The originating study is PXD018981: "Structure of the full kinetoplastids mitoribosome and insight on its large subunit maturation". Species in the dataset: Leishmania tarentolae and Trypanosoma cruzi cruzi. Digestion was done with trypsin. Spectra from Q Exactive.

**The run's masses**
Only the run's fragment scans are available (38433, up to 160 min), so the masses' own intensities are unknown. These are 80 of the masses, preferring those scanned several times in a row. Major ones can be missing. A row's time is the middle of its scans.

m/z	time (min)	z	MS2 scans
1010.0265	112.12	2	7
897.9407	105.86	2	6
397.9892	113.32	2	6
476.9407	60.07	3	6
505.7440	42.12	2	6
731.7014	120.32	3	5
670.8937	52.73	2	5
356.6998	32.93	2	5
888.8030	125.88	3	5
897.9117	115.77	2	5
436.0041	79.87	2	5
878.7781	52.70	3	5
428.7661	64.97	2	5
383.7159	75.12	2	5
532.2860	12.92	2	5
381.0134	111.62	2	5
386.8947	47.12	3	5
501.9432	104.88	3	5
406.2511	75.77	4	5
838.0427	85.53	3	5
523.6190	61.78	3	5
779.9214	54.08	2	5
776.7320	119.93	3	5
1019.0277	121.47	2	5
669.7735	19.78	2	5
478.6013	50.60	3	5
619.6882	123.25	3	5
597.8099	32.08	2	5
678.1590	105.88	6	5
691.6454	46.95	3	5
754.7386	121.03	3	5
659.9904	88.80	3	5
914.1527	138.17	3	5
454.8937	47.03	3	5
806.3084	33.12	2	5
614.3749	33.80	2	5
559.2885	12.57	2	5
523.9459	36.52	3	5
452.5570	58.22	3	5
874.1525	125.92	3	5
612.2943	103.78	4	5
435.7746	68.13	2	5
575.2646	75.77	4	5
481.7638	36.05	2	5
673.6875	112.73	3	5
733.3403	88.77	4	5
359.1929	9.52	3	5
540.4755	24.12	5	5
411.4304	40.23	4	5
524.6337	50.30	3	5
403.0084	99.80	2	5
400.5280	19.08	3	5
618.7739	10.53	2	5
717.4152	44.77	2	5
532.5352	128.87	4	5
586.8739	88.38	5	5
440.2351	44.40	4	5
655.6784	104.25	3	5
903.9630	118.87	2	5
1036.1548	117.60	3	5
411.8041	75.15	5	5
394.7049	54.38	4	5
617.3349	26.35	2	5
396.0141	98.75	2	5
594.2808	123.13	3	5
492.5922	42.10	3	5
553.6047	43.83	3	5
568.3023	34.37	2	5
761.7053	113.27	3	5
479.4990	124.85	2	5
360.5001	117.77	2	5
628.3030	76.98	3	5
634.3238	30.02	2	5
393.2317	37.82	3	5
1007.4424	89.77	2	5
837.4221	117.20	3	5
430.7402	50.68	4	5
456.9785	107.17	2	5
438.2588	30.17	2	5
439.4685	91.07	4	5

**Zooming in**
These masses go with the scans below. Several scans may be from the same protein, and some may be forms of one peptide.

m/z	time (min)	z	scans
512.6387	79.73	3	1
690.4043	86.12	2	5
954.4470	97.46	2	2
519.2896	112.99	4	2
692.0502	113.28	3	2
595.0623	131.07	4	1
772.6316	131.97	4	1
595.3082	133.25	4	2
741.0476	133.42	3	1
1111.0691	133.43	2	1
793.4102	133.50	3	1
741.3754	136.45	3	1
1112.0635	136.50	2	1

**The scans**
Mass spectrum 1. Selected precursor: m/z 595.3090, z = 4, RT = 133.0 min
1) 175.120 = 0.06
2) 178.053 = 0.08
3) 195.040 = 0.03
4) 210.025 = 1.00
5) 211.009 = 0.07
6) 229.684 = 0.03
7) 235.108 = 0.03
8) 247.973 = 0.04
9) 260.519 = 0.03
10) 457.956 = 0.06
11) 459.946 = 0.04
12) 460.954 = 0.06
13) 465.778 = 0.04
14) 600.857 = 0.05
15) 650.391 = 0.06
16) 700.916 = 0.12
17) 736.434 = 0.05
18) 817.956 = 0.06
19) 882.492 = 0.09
Candidate sequences:
- NN[+0.9840]WAQEYATVIDREIVTAKR - 45%
- N[+0.9840]NWAQEYATVIDREIVTAKR - 40%
- NNWAQ[+0.9840]EYATVIDREIVTAKR - 5%
Peak assignments (top candidate):
y1: 175.120
y10(2+): 600.857
y11(2+): 650.391
y12(2+): 700.916
y13(2+): 736.434
y15(2+): 882.492

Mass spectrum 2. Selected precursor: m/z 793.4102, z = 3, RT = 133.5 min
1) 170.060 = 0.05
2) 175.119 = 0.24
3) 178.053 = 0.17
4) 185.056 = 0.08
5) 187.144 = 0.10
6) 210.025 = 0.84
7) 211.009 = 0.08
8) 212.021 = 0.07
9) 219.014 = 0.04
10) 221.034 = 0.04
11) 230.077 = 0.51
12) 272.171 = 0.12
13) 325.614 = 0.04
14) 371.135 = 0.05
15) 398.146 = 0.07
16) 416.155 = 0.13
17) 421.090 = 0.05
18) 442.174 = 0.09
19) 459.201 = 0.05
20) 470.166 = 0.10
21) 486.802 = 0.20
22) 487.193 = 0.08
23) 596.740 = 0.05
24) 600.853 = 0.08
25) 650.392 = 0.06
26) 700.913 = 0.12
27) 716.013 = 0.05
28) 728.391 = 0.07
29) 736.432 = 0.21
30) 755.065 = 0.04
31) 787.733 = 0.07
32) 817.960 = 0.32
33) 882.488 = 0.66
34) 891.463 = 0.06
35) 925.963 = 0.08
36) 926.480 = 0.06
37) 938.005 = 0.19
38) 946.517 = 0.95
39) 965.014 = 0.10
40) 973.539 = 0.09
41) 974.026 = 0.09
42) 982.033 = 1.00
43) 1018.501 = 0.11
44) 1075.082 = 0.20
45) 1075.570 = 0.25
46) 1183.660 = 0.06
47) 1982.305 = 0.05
Candidate sequences:
- NN[+0.9840]WAQEYATVIDREIVTAKR - 50%
- N[+0.9840]NWAQEYATVIDREIVTAKR - 45%
Too few site-determining ions to place the modification firmly.
Peak assignments (top candidate):
y1: 175.119
y8(2+): 486.802
y10(2+): 600.853
y11(2+): 650.392
y12(2+): 700.913
y13(2+): 736.432
y14(2+): 817.960
y15(2+): 882.488
y16(2+): 946.517
y17(2+): 982.033
y18(2+): 1075.082
b2: 230.077
b3: 416.155
b4: 487.193
y16-NH3(2+): 938.005
b3-H2O: 398.146
b4-NH3: 470.166
a4: 459.201
parent-NH3(3+): 787.733

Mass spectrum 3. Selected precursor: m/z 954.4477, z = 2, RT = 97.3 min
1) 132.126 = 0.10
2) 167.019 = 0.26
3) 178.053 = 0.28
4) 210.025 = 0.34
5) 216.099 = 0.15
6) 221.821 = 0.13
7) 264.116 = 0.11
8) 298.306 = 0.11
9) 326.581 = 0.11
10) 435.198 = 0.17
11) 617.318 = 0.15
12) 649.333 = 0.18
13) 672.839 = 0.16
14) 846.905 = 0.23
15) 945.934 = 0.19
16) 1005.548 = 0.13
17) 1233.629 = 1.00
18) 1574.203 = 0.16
Candidate sequences:
- NTTDDQPMDKLTLMER - 90%
Peak assignments:
y3: 435.198
y5: 649.333
y8: 1005.548
y10: 1233.629
y10(2+): 617.318
y14(2+): 846.905
b2: 216.099
y11-NH3(2+): 672.839
parent-NH3(2+): 945.934

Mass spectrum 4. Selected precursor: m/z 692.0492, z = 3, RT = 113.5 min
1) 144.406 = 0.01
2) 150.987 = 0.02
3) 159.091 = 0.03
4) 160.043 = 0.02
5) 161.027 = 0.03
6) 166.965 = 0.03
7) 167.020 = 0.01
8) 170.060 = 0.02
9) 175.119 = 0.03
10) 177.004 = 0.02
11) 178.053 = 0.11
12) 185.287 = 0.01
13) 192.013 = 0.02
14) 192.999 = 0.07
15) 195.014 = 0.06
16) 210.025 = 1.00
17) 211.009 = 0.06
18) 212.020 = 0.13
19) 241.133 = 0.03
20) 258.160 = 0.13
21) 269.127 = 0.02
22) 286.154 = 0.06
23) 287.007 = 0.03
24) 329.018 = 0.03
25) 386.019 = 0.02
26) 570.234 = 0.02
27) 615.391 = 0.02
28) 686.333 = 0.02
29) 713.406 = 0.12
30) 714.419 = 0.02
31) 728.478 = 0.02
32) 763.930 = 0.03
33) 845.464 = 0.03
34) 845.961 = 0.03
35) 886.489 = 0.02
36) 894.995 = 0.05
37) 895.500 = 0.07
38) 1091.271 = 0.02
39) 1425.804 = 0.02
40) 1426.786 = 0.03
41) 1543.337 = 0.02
Candidate sequences:
- WVVYTPEDEVKLAQLKR - 90%
Peak assignments:
y1: 175.119
y5: 615.391
y6: 728.478
y12: 1425.804
y12(2+): 713.406
y13(2+): 763.930
y14(2+): 845.464
y15(2+): 894.995
b2: 286.154
y15-NH3(2+): 886.489
a2: 258.160
immonium W: 159.091
y14(2+) iso1: 845.961
y15(2+) iso1: 895.500

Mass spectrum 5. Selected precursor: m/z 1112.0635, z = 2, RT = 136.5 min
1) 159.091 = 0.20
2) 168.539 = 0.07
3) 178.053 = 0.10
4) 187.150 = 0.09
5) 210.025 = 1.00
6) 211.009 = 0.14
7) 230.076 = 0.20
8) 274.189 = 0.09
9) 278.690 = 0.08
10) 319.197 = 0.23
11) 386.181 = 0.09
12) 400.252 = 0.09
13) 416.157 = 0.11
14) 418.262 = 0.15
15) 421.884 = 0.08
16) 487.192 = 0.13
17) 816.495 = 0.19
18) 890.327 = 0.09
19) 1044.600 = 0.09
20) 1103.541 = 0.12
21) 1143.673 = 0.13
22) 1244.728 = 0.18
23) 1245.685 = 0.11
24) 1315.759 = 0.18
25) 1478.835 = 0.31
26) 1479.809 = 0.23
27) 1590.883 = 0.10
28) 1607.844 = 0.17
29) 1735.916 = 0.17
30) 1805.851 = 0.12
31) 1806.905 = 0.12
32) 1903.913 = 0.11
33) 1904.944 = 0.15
Candidate sequences:
- NN[+0.9840]WAQEYATVIDREIVTAK at M+1 - 55%
- N[+0.9840]NWAQEYATVIDREIVTAK at M+1 - 30%
Peak assignments (top candidate):
y3: 319.197
y4: 418.262
y7: 816.495
y9: 1044.600
y10: 1143.673
y11: 1244.728
y12: 1315.759
y13: 1478.835
y14: 1607.844
y15: 1735.916
b2: 230.076
b3: 416.157
b4: 487.192
b16: 1903.913
y4-H2O: 400.252
b7-NH3: 890.327
int WAQ: 386.181
immonium W: 159.091

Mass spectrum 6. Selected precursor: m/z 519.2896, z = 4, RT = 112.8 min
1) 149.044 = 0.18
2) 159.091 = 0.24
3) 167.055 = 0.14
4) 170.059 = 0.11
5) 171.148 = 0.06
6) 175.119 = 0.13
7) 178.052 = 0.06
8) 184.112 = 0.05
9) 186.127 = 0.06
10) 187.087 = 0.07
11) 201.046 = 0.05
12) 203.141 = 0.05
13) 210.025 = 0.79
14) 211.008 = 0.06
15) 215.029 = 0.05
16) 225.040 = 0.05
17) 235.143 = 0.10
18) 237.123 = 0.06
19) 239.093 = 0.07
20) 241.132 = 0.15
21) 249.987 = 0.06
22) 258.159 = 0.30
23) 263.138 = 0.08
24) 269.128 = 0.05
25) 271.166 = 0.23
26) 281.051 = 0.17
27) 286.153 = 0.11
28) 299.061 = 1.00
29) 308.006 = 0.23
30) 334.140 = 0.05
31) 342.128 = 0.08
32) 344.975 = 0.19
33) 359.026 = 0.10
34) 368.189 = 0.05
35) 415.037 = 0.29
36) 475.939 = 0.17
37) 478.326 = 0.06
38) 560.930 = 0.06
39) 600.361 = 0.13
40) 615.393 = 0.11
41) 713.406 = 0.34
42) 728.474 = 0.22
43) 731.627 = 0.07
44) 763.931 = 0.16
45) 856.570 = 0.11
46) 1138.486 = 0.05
The same neutral mass as scan 4, at another charge. Shared peaks include scan 4's b2, y1, y5, y6, y12(2+) and y13(2+).
Candidate sequences:
- WVVYTPEDEVKLAQLKR - 99%
Peak assignments:
y1: 175.119
y5: 615.393
y6: 728.474
y7: 856.570
y8(2+): 478.326
y10(2+): 600.361
y12(2+): 713.406
y12(3+): 475.939
y13(2+): 763.931
b2: 286.153
a2: 258.159
int PED: 342.128
immonium W: 159.091

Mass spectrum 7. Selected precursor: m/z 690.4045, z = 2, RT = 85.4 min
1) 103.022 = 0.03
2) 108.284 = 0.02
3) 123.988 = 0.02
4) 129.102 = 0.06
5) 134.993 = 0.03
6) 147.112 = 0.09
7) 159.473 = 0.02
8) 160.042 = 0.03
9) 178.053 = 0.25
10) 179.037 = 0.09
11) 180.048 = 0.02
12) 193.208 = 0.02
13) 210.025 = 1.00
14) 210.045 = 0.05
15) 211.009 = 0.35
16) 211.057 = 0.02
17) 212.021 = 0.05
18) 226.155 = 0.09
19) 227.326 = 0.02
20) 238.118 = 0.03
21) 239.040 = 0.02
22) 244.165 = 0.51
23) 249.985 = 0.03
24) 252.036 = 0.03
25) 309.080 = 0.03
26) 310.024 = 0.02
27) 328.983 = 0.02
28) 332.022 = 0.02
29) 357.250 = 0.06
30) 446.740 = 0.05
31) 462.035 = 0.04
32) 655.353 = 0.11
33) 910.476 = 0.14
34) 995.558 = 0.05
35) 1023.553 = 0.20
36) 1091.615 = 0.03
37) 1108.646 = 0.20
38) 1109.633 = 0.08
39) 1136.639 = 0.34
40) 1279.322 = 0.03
Candidate sequences:
- RAEQGLPSALLPK - 90%
Peak assignments:
y1: 147.112
y2: 244.165
y3: 357.250
b6: 655.353
b9: 910.476
b10: 1023.553
b11: 1136.639
y1-H2O: 129.102
y2-H2O: 226.155
b9-H2O(2+): 446.740
a10: 995.558
a11: 1108.646

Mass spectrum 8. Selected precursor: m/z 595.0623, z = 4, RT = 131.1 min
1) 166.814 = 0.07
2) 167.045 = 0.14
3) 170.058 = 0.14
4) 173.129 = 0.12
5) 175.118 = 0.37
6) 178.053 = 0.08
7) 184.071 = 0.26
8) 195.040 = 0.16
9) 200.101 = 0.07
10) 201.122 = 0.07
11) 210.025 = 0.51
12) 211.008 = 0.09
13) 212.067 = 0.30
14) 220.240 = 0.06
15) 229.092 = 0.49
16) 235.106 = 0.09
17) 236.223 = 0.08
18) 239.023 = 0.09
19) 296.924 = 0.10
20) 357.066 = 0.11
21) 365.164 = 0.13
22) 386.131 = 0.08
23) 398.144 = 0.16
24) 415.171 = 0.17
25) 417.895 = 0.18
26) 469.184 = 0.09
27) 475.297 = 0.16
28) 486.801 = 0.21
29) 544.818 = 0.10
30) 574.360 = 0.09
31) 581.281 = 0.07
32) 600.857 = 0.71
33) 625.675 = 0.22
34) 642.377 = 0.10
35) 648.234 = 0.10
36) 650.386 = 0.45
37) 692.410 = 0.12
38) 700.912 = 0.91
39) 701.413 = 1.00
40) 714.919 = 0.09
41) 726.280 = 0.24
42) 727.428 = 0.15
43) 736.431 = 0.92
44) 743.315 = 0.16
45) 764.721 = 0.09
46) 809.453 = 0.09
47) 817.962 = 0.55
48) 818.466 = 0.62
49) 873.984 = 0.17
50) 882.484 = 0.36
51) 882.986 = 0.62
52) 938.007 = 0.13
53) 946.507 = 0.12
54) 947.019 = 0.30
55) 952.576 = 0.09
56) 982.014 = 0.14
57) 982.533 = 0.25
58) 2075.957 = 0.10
Candidate sequences:
- NNWAQEYATVIDREIVTAKR - 99%
Peak assignments:
y1: 175.118
y4: 475.297
y5: 574.360
y8(2+): 486.801
y10(2+): 600.857
y11(2+): 650.386
y12(2+): 700.912
y13(2+): 736.431
y14(2+): 817.962
y15(2+): 882.484
y16(2+): 946.507
b2: 229.092
b3: 415.171
b6: 743.315
y13-H2O(2+): 727.428
y14-NH3(2+): 809.453
y16-NH3(2+): 938.007
b2-NH3: 212.067
b3-NH3: 398.144
b4-NH3: 469.184
b6-NH3: 726.280
int TV-CO: 173.129
int AQ: 200.101
int TV: 201.122
int YA: 235.106
y12(2+) iso1: 701.413
y14(2+) iso1: 818.466
y15(2+) iso1: 882.986

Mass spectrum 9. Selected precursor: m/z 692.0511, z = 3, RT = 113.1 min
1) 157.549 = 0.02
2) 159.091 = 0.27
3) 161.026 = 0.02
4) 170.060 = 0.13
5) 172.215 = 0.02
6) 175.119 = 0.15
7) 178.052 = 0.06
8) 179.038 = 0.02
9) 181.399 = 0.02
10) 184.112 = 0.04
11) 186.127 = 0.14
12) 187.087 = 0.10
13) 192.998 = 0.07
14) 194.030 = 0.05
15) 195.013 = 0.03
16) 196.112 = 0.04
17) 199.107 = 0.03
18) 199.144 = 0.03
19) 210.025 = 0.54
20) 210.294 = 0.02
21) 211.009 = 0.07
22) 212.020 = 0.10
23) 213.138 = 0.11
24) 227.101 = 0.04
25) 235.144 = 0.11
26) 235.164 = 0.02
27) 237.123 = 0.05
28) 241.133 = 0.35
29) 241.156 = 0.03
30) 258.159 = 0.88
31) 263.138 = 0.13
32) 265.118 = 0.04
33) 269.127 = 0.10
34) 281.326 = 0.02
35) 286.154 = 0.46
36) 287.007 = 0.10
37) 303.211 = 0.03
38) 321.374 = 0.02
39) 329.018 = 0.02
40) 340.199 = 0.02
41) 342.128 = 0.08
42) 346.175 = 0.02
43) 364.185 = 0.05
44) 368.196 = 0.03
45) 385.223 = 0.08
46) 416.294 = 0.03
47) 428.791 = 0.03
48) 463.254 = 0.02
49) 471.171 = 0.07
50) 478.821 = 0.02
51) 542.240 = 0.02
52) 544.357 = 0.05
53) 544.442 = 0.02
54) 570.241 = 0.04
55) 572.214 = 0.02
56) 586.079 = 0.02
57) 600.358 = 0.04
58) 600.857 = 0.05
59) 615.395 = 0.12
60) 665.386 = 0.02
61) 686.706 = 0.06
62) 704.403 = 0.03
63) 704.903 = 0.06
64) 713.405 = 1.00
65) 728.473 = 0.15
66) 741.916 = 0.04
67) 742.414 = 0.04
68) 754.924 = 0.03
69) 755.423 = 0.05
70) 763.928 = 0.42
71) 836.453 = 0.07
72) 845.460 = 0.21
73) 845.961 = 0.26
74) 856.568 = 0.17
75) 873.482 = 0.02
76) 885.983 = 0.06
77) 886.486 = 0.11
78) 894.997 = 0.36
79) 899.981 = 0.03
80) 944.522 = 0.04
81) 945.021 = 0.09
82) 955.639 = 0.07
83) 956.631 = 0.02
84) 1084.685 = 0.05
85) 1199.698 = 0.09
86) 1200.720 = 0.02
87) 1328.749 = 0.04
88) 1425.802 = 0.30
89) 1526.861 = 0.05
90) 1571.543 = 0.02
Same neutral mass as scan 6, at another charge and at about the same time. Shared peaks include that scan's b2, y1, y5, y6, y7, y10(2+), y12(2+) and y13(2+).
Candidate sequences:
- WVVYTPEDEVKLAQLKR - 99%
Peak assignments:
y1: 175.119
y2: 303.211
y3: 416.294
y4: 544.357
y5: 615.395
y6: 728.473
y7: 856.568
y7(2+): 428.791
y8: 955.639
y9: 1084.685
y10: 1199.698
y10(2+): 600.358
y11: 1328.749
y12: 1425.802
y12(2+): 713.405
y13: 1526.861
y13(2+): 763.928
y14(2+): 845.460
y15(2+): 894.997
y16(2+): 944.522
b2: 286.154
b3: 385.223
y12-H2O(2+): 704.403
y12-NH3(2+): 704.903
y13-H2O(2+): 754.924
y13-NH3(2+): 755.423
y14-H2O(2+): 836.453
y15-H2O(2+): 885.983
y15-NH3(2+): 886.486
a2: 258.159
int TP: 199.107
int VV: 199.144
int PE: 227.101
int VY-CO: 235.144
int YT-CO: 237.123
int VY: 263.138
int YT: 265.118
int PED: 342.128
int VYT-H2O: 346.175
int VYT: 364.185
int VVYT: 463.254
int PEDE: 471.171
int PEDEV: 570.241
immonium W: 159.091
y10(2+) iso1: 600.857
y14(2+) iso1: 845.961

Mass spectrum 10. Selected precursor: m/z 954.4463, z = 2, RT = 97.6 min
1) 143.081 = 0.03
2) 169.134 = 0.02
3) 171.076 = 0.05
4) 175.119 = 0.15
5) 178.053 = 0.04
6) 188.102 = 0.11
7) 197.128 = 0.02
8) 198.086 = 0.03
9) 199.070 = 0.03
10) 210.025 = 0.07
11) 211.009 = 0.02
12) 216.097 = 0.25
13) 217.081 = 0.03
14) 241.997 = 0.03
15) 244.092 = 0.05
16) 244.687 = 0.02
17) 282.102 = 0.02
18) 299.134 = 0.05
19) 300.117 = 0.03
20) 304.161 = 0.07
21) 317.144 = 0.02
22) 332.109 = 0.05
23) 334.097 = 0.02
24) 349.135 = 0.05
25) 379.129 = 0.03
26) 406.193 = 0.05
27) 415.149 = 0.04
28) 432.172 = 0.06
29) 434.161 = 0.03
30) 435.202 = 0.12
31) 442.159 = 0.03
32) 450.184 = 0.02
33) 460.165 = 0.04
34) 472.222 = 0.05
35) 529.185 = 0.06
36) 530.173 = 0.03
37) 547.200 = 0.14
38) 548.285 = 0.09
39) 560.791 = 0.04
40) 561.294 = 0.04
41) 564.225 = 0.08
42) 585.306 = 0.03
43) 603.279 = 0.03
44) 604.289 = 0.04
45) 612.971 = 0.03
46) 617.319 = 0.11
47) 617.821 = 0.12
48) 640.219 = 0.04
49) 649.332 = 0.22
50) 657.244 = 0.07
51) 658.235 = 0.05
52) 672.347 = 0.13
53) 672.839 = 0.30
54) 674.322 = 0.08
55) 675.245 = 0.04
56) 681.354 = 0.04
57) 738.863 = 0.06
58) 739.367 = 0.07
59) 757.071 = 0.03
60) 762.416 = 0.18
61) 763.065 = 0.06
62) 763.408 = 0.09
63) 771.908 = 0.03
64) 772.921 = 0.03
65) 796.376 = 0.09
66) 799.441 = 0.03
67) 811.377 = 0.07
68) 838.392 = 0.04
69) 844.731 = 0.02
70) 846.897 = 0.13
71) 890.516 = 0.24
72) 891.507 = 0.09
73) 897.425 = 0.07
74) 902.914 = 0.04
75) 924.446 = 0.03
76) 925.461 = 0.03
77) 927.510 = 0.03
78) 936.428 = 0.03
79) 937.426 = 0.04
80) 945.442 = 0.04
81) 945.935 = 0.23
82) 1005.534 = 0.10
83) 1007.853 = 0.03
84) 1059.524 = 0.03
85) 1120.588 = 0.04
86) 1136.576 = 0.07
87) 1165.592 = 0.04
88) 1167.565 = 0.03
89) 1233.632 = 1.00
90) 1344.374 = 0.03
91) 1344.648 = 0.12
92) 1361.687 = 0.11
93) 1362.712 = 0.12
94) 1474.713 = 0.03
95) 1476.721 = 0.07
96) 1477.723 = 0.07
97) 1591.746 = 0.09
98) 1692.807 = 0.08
Same precursor as scan 3 and at about the same time. The peaks in common include that scan's b2, y3, y5, y8, y10, y10(2+) and y14(2+).
Candidate sequences:
- NTTDDQPMDKLTLMER - 99%
Peak assignments:
y1: 175.119
y2: 304.161
y3: 435.202
y4: 548.285
y5: 649.332
y6: 762.416
y7: 890.516
y8: 1005.534
y9: 1136.576
y10: 1233.632
y10(2+): 617.319
y11: 1361.687
y11(2+): 681.354
y12: 1476.721
y12(2+): 738.863
y13: 1591.746
y13(2+): 796.376
y14: 1692.807
y14(2+): 846.897
y15(2+): 897.425
b2: 216.097
b3: 317.144
b4: 432.172
b5: 547.200
y11-NH3: 1344.648
y11-H2O(2+): 672.347
y11-NH3(2+): 672.839
y14-NH3(2+): 838.392
b2-H2O: 198.086
b2-NH3: 199.070
b3-H2O: 299.134
b3-NH3: 300.117
b4-NH3: 415.149
b5-H2O: 529.185
b5-NH3: 530.173
b6-H2O: 657.244
b6-NH3: 658.235
a2: 188.102
parent-H2O(2+): 945.442
parent-NH3(2+): 945.935
int TD: 217.081
int DQ: 244.092
int TDD: 332.109
int TDDQ: 460.165
int PMDK: 472.222
int PMDKL: 585.306
y10(2+) iso1: 617.821
y12(2+) iso1: 739.367
y12 iso1: 1477.723

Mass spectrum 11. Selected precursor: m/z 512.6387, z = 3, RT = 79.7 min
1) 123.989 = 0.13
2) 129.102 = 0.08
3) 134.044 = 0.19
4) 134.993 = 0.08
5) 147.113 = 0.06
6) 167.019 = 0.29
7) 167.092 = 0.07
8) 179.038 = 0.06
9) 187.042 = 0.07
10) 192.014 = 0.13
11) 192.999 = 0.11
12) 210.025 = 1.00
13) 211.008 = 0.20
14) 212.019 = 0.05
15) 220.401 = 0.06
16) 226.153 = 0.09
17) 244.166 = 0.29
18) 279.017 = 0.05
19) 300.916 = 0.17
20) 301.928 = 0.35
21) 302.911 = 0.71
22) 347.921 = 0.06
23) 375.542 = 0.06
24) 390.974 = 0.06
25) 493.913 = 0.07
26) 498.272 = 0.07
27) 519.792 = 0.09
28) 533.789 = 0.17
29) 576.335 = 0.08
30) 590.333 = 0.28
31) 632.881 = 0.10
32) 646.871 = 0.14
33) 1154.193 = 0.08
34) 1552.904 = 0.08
Candidate sequences:
- RRAEQGLPSALLPK - 90%
Peak assignments:
y1: 147.113
y2: 244.166
b9(2+): 498.272
b10(2+): 533.789
b11(2+): 590.333
b12(2+): 646.871
y1-H2O: 129.102
y2-H2O: 226.153

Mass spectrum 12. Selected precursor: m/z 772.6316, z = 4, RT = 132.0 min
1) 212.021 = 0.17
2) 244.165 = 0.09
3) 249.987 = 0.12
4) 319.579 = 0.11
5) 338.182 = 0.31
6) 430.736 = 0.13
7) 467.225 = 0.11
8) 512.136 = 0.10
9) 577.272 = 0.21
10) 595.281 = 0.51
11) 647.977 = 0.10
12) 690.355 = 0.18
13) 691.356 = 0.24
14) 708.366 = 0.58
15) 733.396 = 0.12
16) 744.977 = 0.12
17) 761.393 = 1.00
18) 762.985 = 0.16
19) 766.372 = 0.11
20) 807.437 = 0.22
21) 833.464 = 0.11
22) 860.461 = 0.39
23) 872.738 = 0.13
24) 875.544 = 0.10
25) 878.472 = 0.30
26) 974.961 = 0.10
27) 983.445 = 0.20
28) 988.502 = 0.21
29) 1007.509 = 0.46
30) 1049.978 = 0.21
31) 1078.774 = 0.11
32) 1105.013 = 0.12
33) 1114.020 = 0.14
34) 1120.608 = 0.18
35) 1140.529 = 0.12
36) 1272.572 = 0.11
Candidate sequences:
- ARYDALAVQTTEC[+57.0215]DDKQIEAVLQEYR at M+2 - 90%
- ARYDALAVQTTEC[+57.0215]DDKQ[+0.9840]IEAVLQEYR at M+1 - 5%
A deamidated peptide is hard to tell from a heavier isotope of the unmodified one.
Peak assignments (top candidate):
y2: 338.182
y3: 467.225
y4: 595.281
y5: 708.366
y6: 807.437
y7: 878.472
y8: 1007.509
y9: 1120.608
b5: 577.272
b6: 690.355
b7: 761.393
b8: 860.461
b8(2+): 430.736
b17(2+): 983.445
y18-NH3(2+): 1105.013
a7: 733.396
b6 iso1: 691.356

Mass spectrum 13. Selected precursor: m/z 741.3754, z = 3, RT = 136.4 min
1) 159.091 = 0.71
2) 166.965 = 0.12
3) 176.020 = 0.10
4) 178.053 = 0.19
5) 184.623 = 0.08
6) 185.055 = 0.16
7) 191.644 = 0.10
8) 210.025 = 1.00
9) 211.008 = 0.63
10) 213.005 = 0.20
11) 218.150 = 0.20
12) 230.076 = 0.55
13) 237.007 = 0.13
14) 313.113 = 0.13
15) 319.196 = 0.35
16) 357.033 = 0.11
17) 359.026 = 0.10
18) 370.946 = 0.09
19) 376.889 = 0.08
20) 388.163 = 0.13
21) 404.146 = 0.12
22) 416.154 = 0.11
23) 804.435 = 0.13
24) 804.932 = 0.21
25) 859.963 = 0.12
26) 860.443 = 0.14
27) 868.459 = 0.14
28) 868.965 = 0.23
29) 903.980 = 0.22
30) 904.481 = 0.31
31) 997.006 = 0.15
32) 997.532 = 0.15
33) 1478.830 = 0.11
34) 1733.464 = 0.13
Candidate sequences:
- NN[+0.9840]WAQEYATVIDREIVTAK - 20%
- N[+0.9840]NWAQEYATVIDREIVTAK - 20%
Too few site-determining ions to place the modification firmly.
Peak assignments (top candidate):
y2: 218.150
y3: 319.196
y13: 1478.830
y14(2+): 804.435
y15(2+): 868.459
y16(2+): 903.980
y17(2+): 997.006
b2: 230.076
b3: 416.154
a3: 388.163
immonium W: 159.091
y14(2+) iso1: 804.932
y15(2+) iso1: 868.965
y16(2+) iso1: 904.481

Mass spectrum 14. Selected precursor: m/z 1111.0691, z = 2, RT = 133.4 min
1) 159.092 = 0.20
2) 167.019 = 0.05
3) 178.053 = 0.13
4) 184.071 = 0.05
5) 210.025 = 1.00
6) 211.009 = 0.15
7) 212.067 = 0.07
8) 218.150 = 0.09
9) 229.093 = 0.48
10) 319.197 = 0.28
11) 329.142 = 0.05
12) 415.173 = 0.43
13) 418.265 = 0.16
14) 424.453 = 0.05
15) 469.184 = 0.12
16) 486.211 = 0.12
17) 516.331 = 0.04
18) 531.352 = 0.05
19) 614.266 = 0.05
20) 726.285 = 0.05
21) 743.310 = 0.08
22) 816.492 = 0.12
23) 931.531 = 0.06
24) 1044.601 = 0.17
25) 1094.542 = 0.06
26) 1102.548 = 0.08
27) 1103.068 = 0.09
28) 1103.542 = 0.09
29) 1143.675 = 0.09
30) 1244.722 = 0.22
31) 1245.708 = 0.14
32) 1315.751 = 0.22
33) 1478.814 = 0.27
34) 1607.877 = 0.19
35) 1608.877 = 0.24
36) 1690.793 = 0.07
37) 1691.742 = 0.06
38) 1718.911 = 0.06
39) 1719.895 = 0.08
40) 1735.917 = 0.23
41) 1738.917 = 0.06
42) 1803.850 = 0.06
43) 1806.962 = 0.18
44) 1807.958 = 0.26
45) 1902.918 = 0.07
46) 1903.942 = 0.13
Relative to scan 8, this peptide measures about 156.10 Da lighter. The peaks in common include scan 8's b2, b3 and b6. Moved by the same mass: that scan's y4 to 319.197 (y3 here), y5 to 418.265 (y4 here).
Candidate sequences:
- NNWAQEYATVIDREIVTAK - 99%
Peak assignments:
y2: 218.150
y3: 319.197
y4: 418.265
y5: 531.352
y7: 816.492
y8: 931.531
y9: 1044.601
y10: 1143.675
y11: 1244.722
y12: 1315.751
y13: 1478.814
y14: 1607.877
y15: 1735.917
y16: 1806.962
b2: 229.093
b3: 415.173
b4: 486.211
b5: 614.266
b6: 743.310
b14: 1690.793
b15: 1803.850
b16: 1902.918
y15-NH3: 1718.911
b2-NH3: 212.067
b4-NH3: 469.184
b6-NH3: 726.285
parent-NH3(2+): 1102.548
int AQE: 329.142
immonium W: 159.092
y14 iso1: 1608.877
y16 iso1: 1807.958

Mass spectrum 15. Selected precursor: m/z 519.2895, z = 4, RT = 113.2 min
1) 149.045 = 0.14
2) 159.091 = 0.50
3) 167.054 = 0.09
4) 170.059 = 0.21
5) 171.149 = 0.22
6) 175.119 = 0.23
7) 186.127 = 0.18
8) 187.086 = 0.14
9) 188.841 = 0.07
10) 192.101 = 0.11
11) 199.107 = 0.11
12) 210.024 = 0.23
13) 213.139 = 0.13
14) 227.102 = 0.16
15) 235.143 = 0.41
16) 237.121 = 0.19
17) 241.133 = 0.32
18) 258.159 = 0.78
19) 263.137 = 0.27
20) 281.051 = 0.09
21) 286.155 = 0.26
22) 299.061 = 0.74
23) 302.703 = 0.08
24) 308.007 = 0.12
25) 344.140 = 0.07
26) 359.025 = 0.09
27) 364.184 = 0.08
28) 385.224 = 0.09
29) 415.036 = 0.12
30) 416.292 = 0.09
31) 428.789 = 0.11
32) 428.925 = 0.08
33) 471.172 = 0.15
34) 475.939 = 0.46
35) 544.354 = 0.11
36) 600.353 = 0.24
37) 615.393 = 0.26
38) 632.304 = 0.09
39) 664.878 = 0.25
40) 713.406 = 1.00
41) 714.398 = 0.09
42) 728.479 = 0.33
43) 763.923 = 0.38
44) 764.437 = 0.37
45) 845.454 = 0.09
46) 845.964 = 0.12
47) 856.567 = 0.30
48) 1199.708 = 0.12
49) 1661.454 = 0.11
The same precursor as scan 6 and at about the same time. Recurring here: scan 6's y1, y5, y6, y7, y10(2+), y12(2+), y12(3+) and y13(2+).
Candidate sequences:
- WVVYTPEDEVKLAQLKR - 99%
Peak assignments:
y1: 175.119
y3: 416.292
y4: 544.354
y5: 615.393
y6: 728.479
y7: 856.567
y7(2+): 428.789
y10: 1199.708
y10(2+): 600.353
y11(2+): 664.878
y12(2+): 713.406
y12(3+): 475.939
y13(2+): 763.923
y14(2+): 845.454
b2: 286.155
b3: 385.224
a2: 258.159
int TP: 199.107
int PE: 227.102
int VY-CO: 235.143
int VY: 263.137
int VYT: 364.184
int PEDE: 471.172
immonium W: 159.091

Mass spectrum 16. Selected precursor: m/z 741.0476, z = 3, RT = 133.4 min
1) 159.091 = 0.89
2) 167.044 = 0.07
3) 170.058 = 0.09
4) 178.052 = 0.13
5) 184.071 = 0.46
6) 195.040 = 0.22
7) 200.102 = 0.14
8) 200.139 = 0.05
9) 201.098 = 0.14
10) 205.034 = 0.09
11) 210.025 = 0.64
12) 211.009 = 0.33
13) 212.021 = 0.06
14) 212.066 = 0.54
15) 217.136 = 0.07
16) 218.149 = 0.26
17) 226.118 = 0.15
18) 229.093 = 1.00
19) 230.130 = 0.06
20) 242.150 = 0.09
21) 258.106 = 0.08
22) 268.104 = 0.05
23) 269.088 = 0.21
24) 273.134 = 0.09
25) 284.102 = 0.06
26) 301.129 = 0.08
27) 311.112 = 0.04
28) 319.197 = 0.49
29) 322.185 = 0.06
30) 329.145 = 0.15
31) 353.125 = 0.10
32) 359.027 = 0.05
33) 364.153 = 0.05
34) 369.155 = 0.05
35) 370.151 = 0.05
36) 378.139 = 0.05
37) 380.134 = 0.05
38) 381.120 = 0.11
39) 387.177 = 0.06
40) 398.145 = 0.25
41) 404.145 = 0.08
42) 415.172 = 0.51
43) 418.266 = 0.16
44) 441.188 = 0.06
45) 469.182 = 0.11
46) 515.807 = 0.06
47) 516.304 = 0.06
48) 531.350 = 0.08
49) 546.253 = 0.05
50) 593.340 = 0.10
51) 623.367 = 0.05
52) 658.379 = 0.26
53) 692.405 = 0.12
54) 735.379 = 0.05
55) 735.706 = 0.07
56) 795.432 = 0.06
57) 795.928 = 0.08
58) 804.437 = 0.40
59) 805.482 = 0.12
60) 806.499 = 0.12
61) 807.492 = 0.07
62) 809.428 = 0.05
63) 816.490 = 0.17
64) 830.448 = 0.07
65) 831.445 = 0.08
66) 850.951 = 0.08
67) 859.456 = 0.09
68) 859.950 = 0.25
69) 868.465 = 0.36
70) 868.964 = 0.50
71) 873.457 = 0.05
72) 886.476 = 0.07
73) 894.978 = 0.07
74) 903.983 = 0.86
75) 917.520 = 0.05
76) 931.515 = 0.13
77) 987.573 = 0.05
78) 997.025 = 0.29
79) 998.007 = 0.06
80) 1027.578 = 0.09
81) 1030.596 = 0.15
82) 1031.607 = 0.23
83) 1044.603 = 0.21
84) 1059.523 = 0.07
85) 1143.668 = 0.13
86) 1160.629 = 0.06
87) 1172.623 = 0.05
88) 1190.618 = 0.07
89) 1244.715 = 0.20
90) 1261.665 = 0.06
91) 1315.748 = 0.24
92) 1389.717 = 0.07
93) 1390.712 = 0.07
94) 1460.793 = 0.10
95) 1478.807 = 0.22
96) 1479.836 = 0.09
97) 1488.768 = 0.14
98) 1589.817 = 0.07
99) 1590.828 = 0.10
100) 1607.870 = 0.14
The same neutral mass as scan 14, in a different charge state and at about the same time. The peaks in common include scan 14's y7, y8, y9, y10, y11, y12, y13 and y14.
Candidate sequences:
- NNWAQEYATVIDREIVTAK - 99%
Peak assignments:
y2: 218.149
y3: 319.197
y4: 418.266
y5: 531.350
y7: 816.490
y8: 931.515
y9: 1044.603
y10: 1143.668
y11: 1244.715
y12: 1315.748
y12(2+): 658.379
y13: 1478.807
y14: 1607.870
y14(2+): 804.437
y15(2+): 868.465
y16(2+): 903.983
y17(2+): 997.025
b2: 229.093
b3: 415.172
y2-H2O: 200.139
y6-NH3(2+): 322.185
y9-NH3: 1027.578
y13-H2O: 1460.793
y14-NH3: 1590.828
y14-H2O(2+): 795.432
y14-NH3(2+): 795.928
y15-H2O(2+): 859.456
y15-NH3(2+): 859.950
y16-H2O(2+): 894.978
b2-NH3: 212.066
b3-NH3: 398.145
b4-NH3: 469.182
a2: 201.098
a3: 387.177
parent-NH3(3+): 735.379
int AQ: 200.102
int QE: 258.106
int NW-CO: 273.134
int NW: 301.129
int AQE: 329.145
int EYA: 364.153
immonium W: 159.091
parent-NH3(3+) iso1: 735.706
y15(2+) iso1: 868.964

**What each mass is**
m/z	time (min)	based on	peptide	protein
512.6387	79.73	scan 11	RRAEQGLPSALLPK	Uncharacterized protein (A0A2V2X2M0)
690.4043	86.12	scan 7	RAEQGLPSALLPK	Uncharacterized protein (A0A2V2X2M0)
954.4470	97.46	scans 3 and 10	NTTDDQPMDKLTLMER	Uncharacterized protein (A0A2V2X2M0)
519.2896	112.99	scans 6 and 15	WVVYTPEDEVKLAQLKR	Uncharacterized protein (A0A2V2X2M0)
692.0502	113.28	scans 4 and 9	WVVYTPEDEVKLAQLKR	Uncharacterized protein (A0A2V2X2M0)
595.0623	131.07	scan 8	NNWAQEYATVIDREIVTAKR	Uncharacterized protein (A0A2V2X2M0)
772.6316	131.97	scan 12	ARYDALAVQTTEC[+57.0215]DDKQIEAVLQEYR at M+2	Uncharacterized protein (A0A2V2X2M0)
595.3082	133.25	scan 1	NN[+0.9840]WAQEYATVIDREIVTAKR (uncertain)	Uncharacterized protein (A0A2V2X2M0)
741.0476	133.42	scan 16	NNWAQEYATVIDREIVTAK	Uncharacterized protein (A0A2V2X2M0)
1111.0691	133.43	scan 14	NNWAQEYATVIDREIVTAK	Uncharacterized protein (A0A2V2X2M0)
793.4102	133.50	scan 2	NN[+0.9840]WAQEYATVIDREIVTAKR (site uncertain)	Uncharacterized protein (A0A2V2X2M0)
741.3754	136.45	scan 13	NN[+0.9840]WAQEYATVIDREIVTAK (only a guess)	Uncharacterized protein (A0A2V2X2M0), if the peptide is right
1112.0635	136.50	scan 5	NN[+0.9840]WAQEYATVIDREIVTAK at M+1 (uncertain)	Uncharacterized protein (A0A2V2X2M0)

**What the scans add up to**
- Scans 1, 2, 3, 4, 5, 6, 7, 8, 9, 10, 11, 12, 14, 15 and 16: 7 peptides of Uncharacterized protein (C3747_31g243, A0A2V2X2M0, Trypanosoma cruzi). These scans cover residues 90-105, 129-145 and 159-218 of its 370 residues. Scan 13 may belong here too.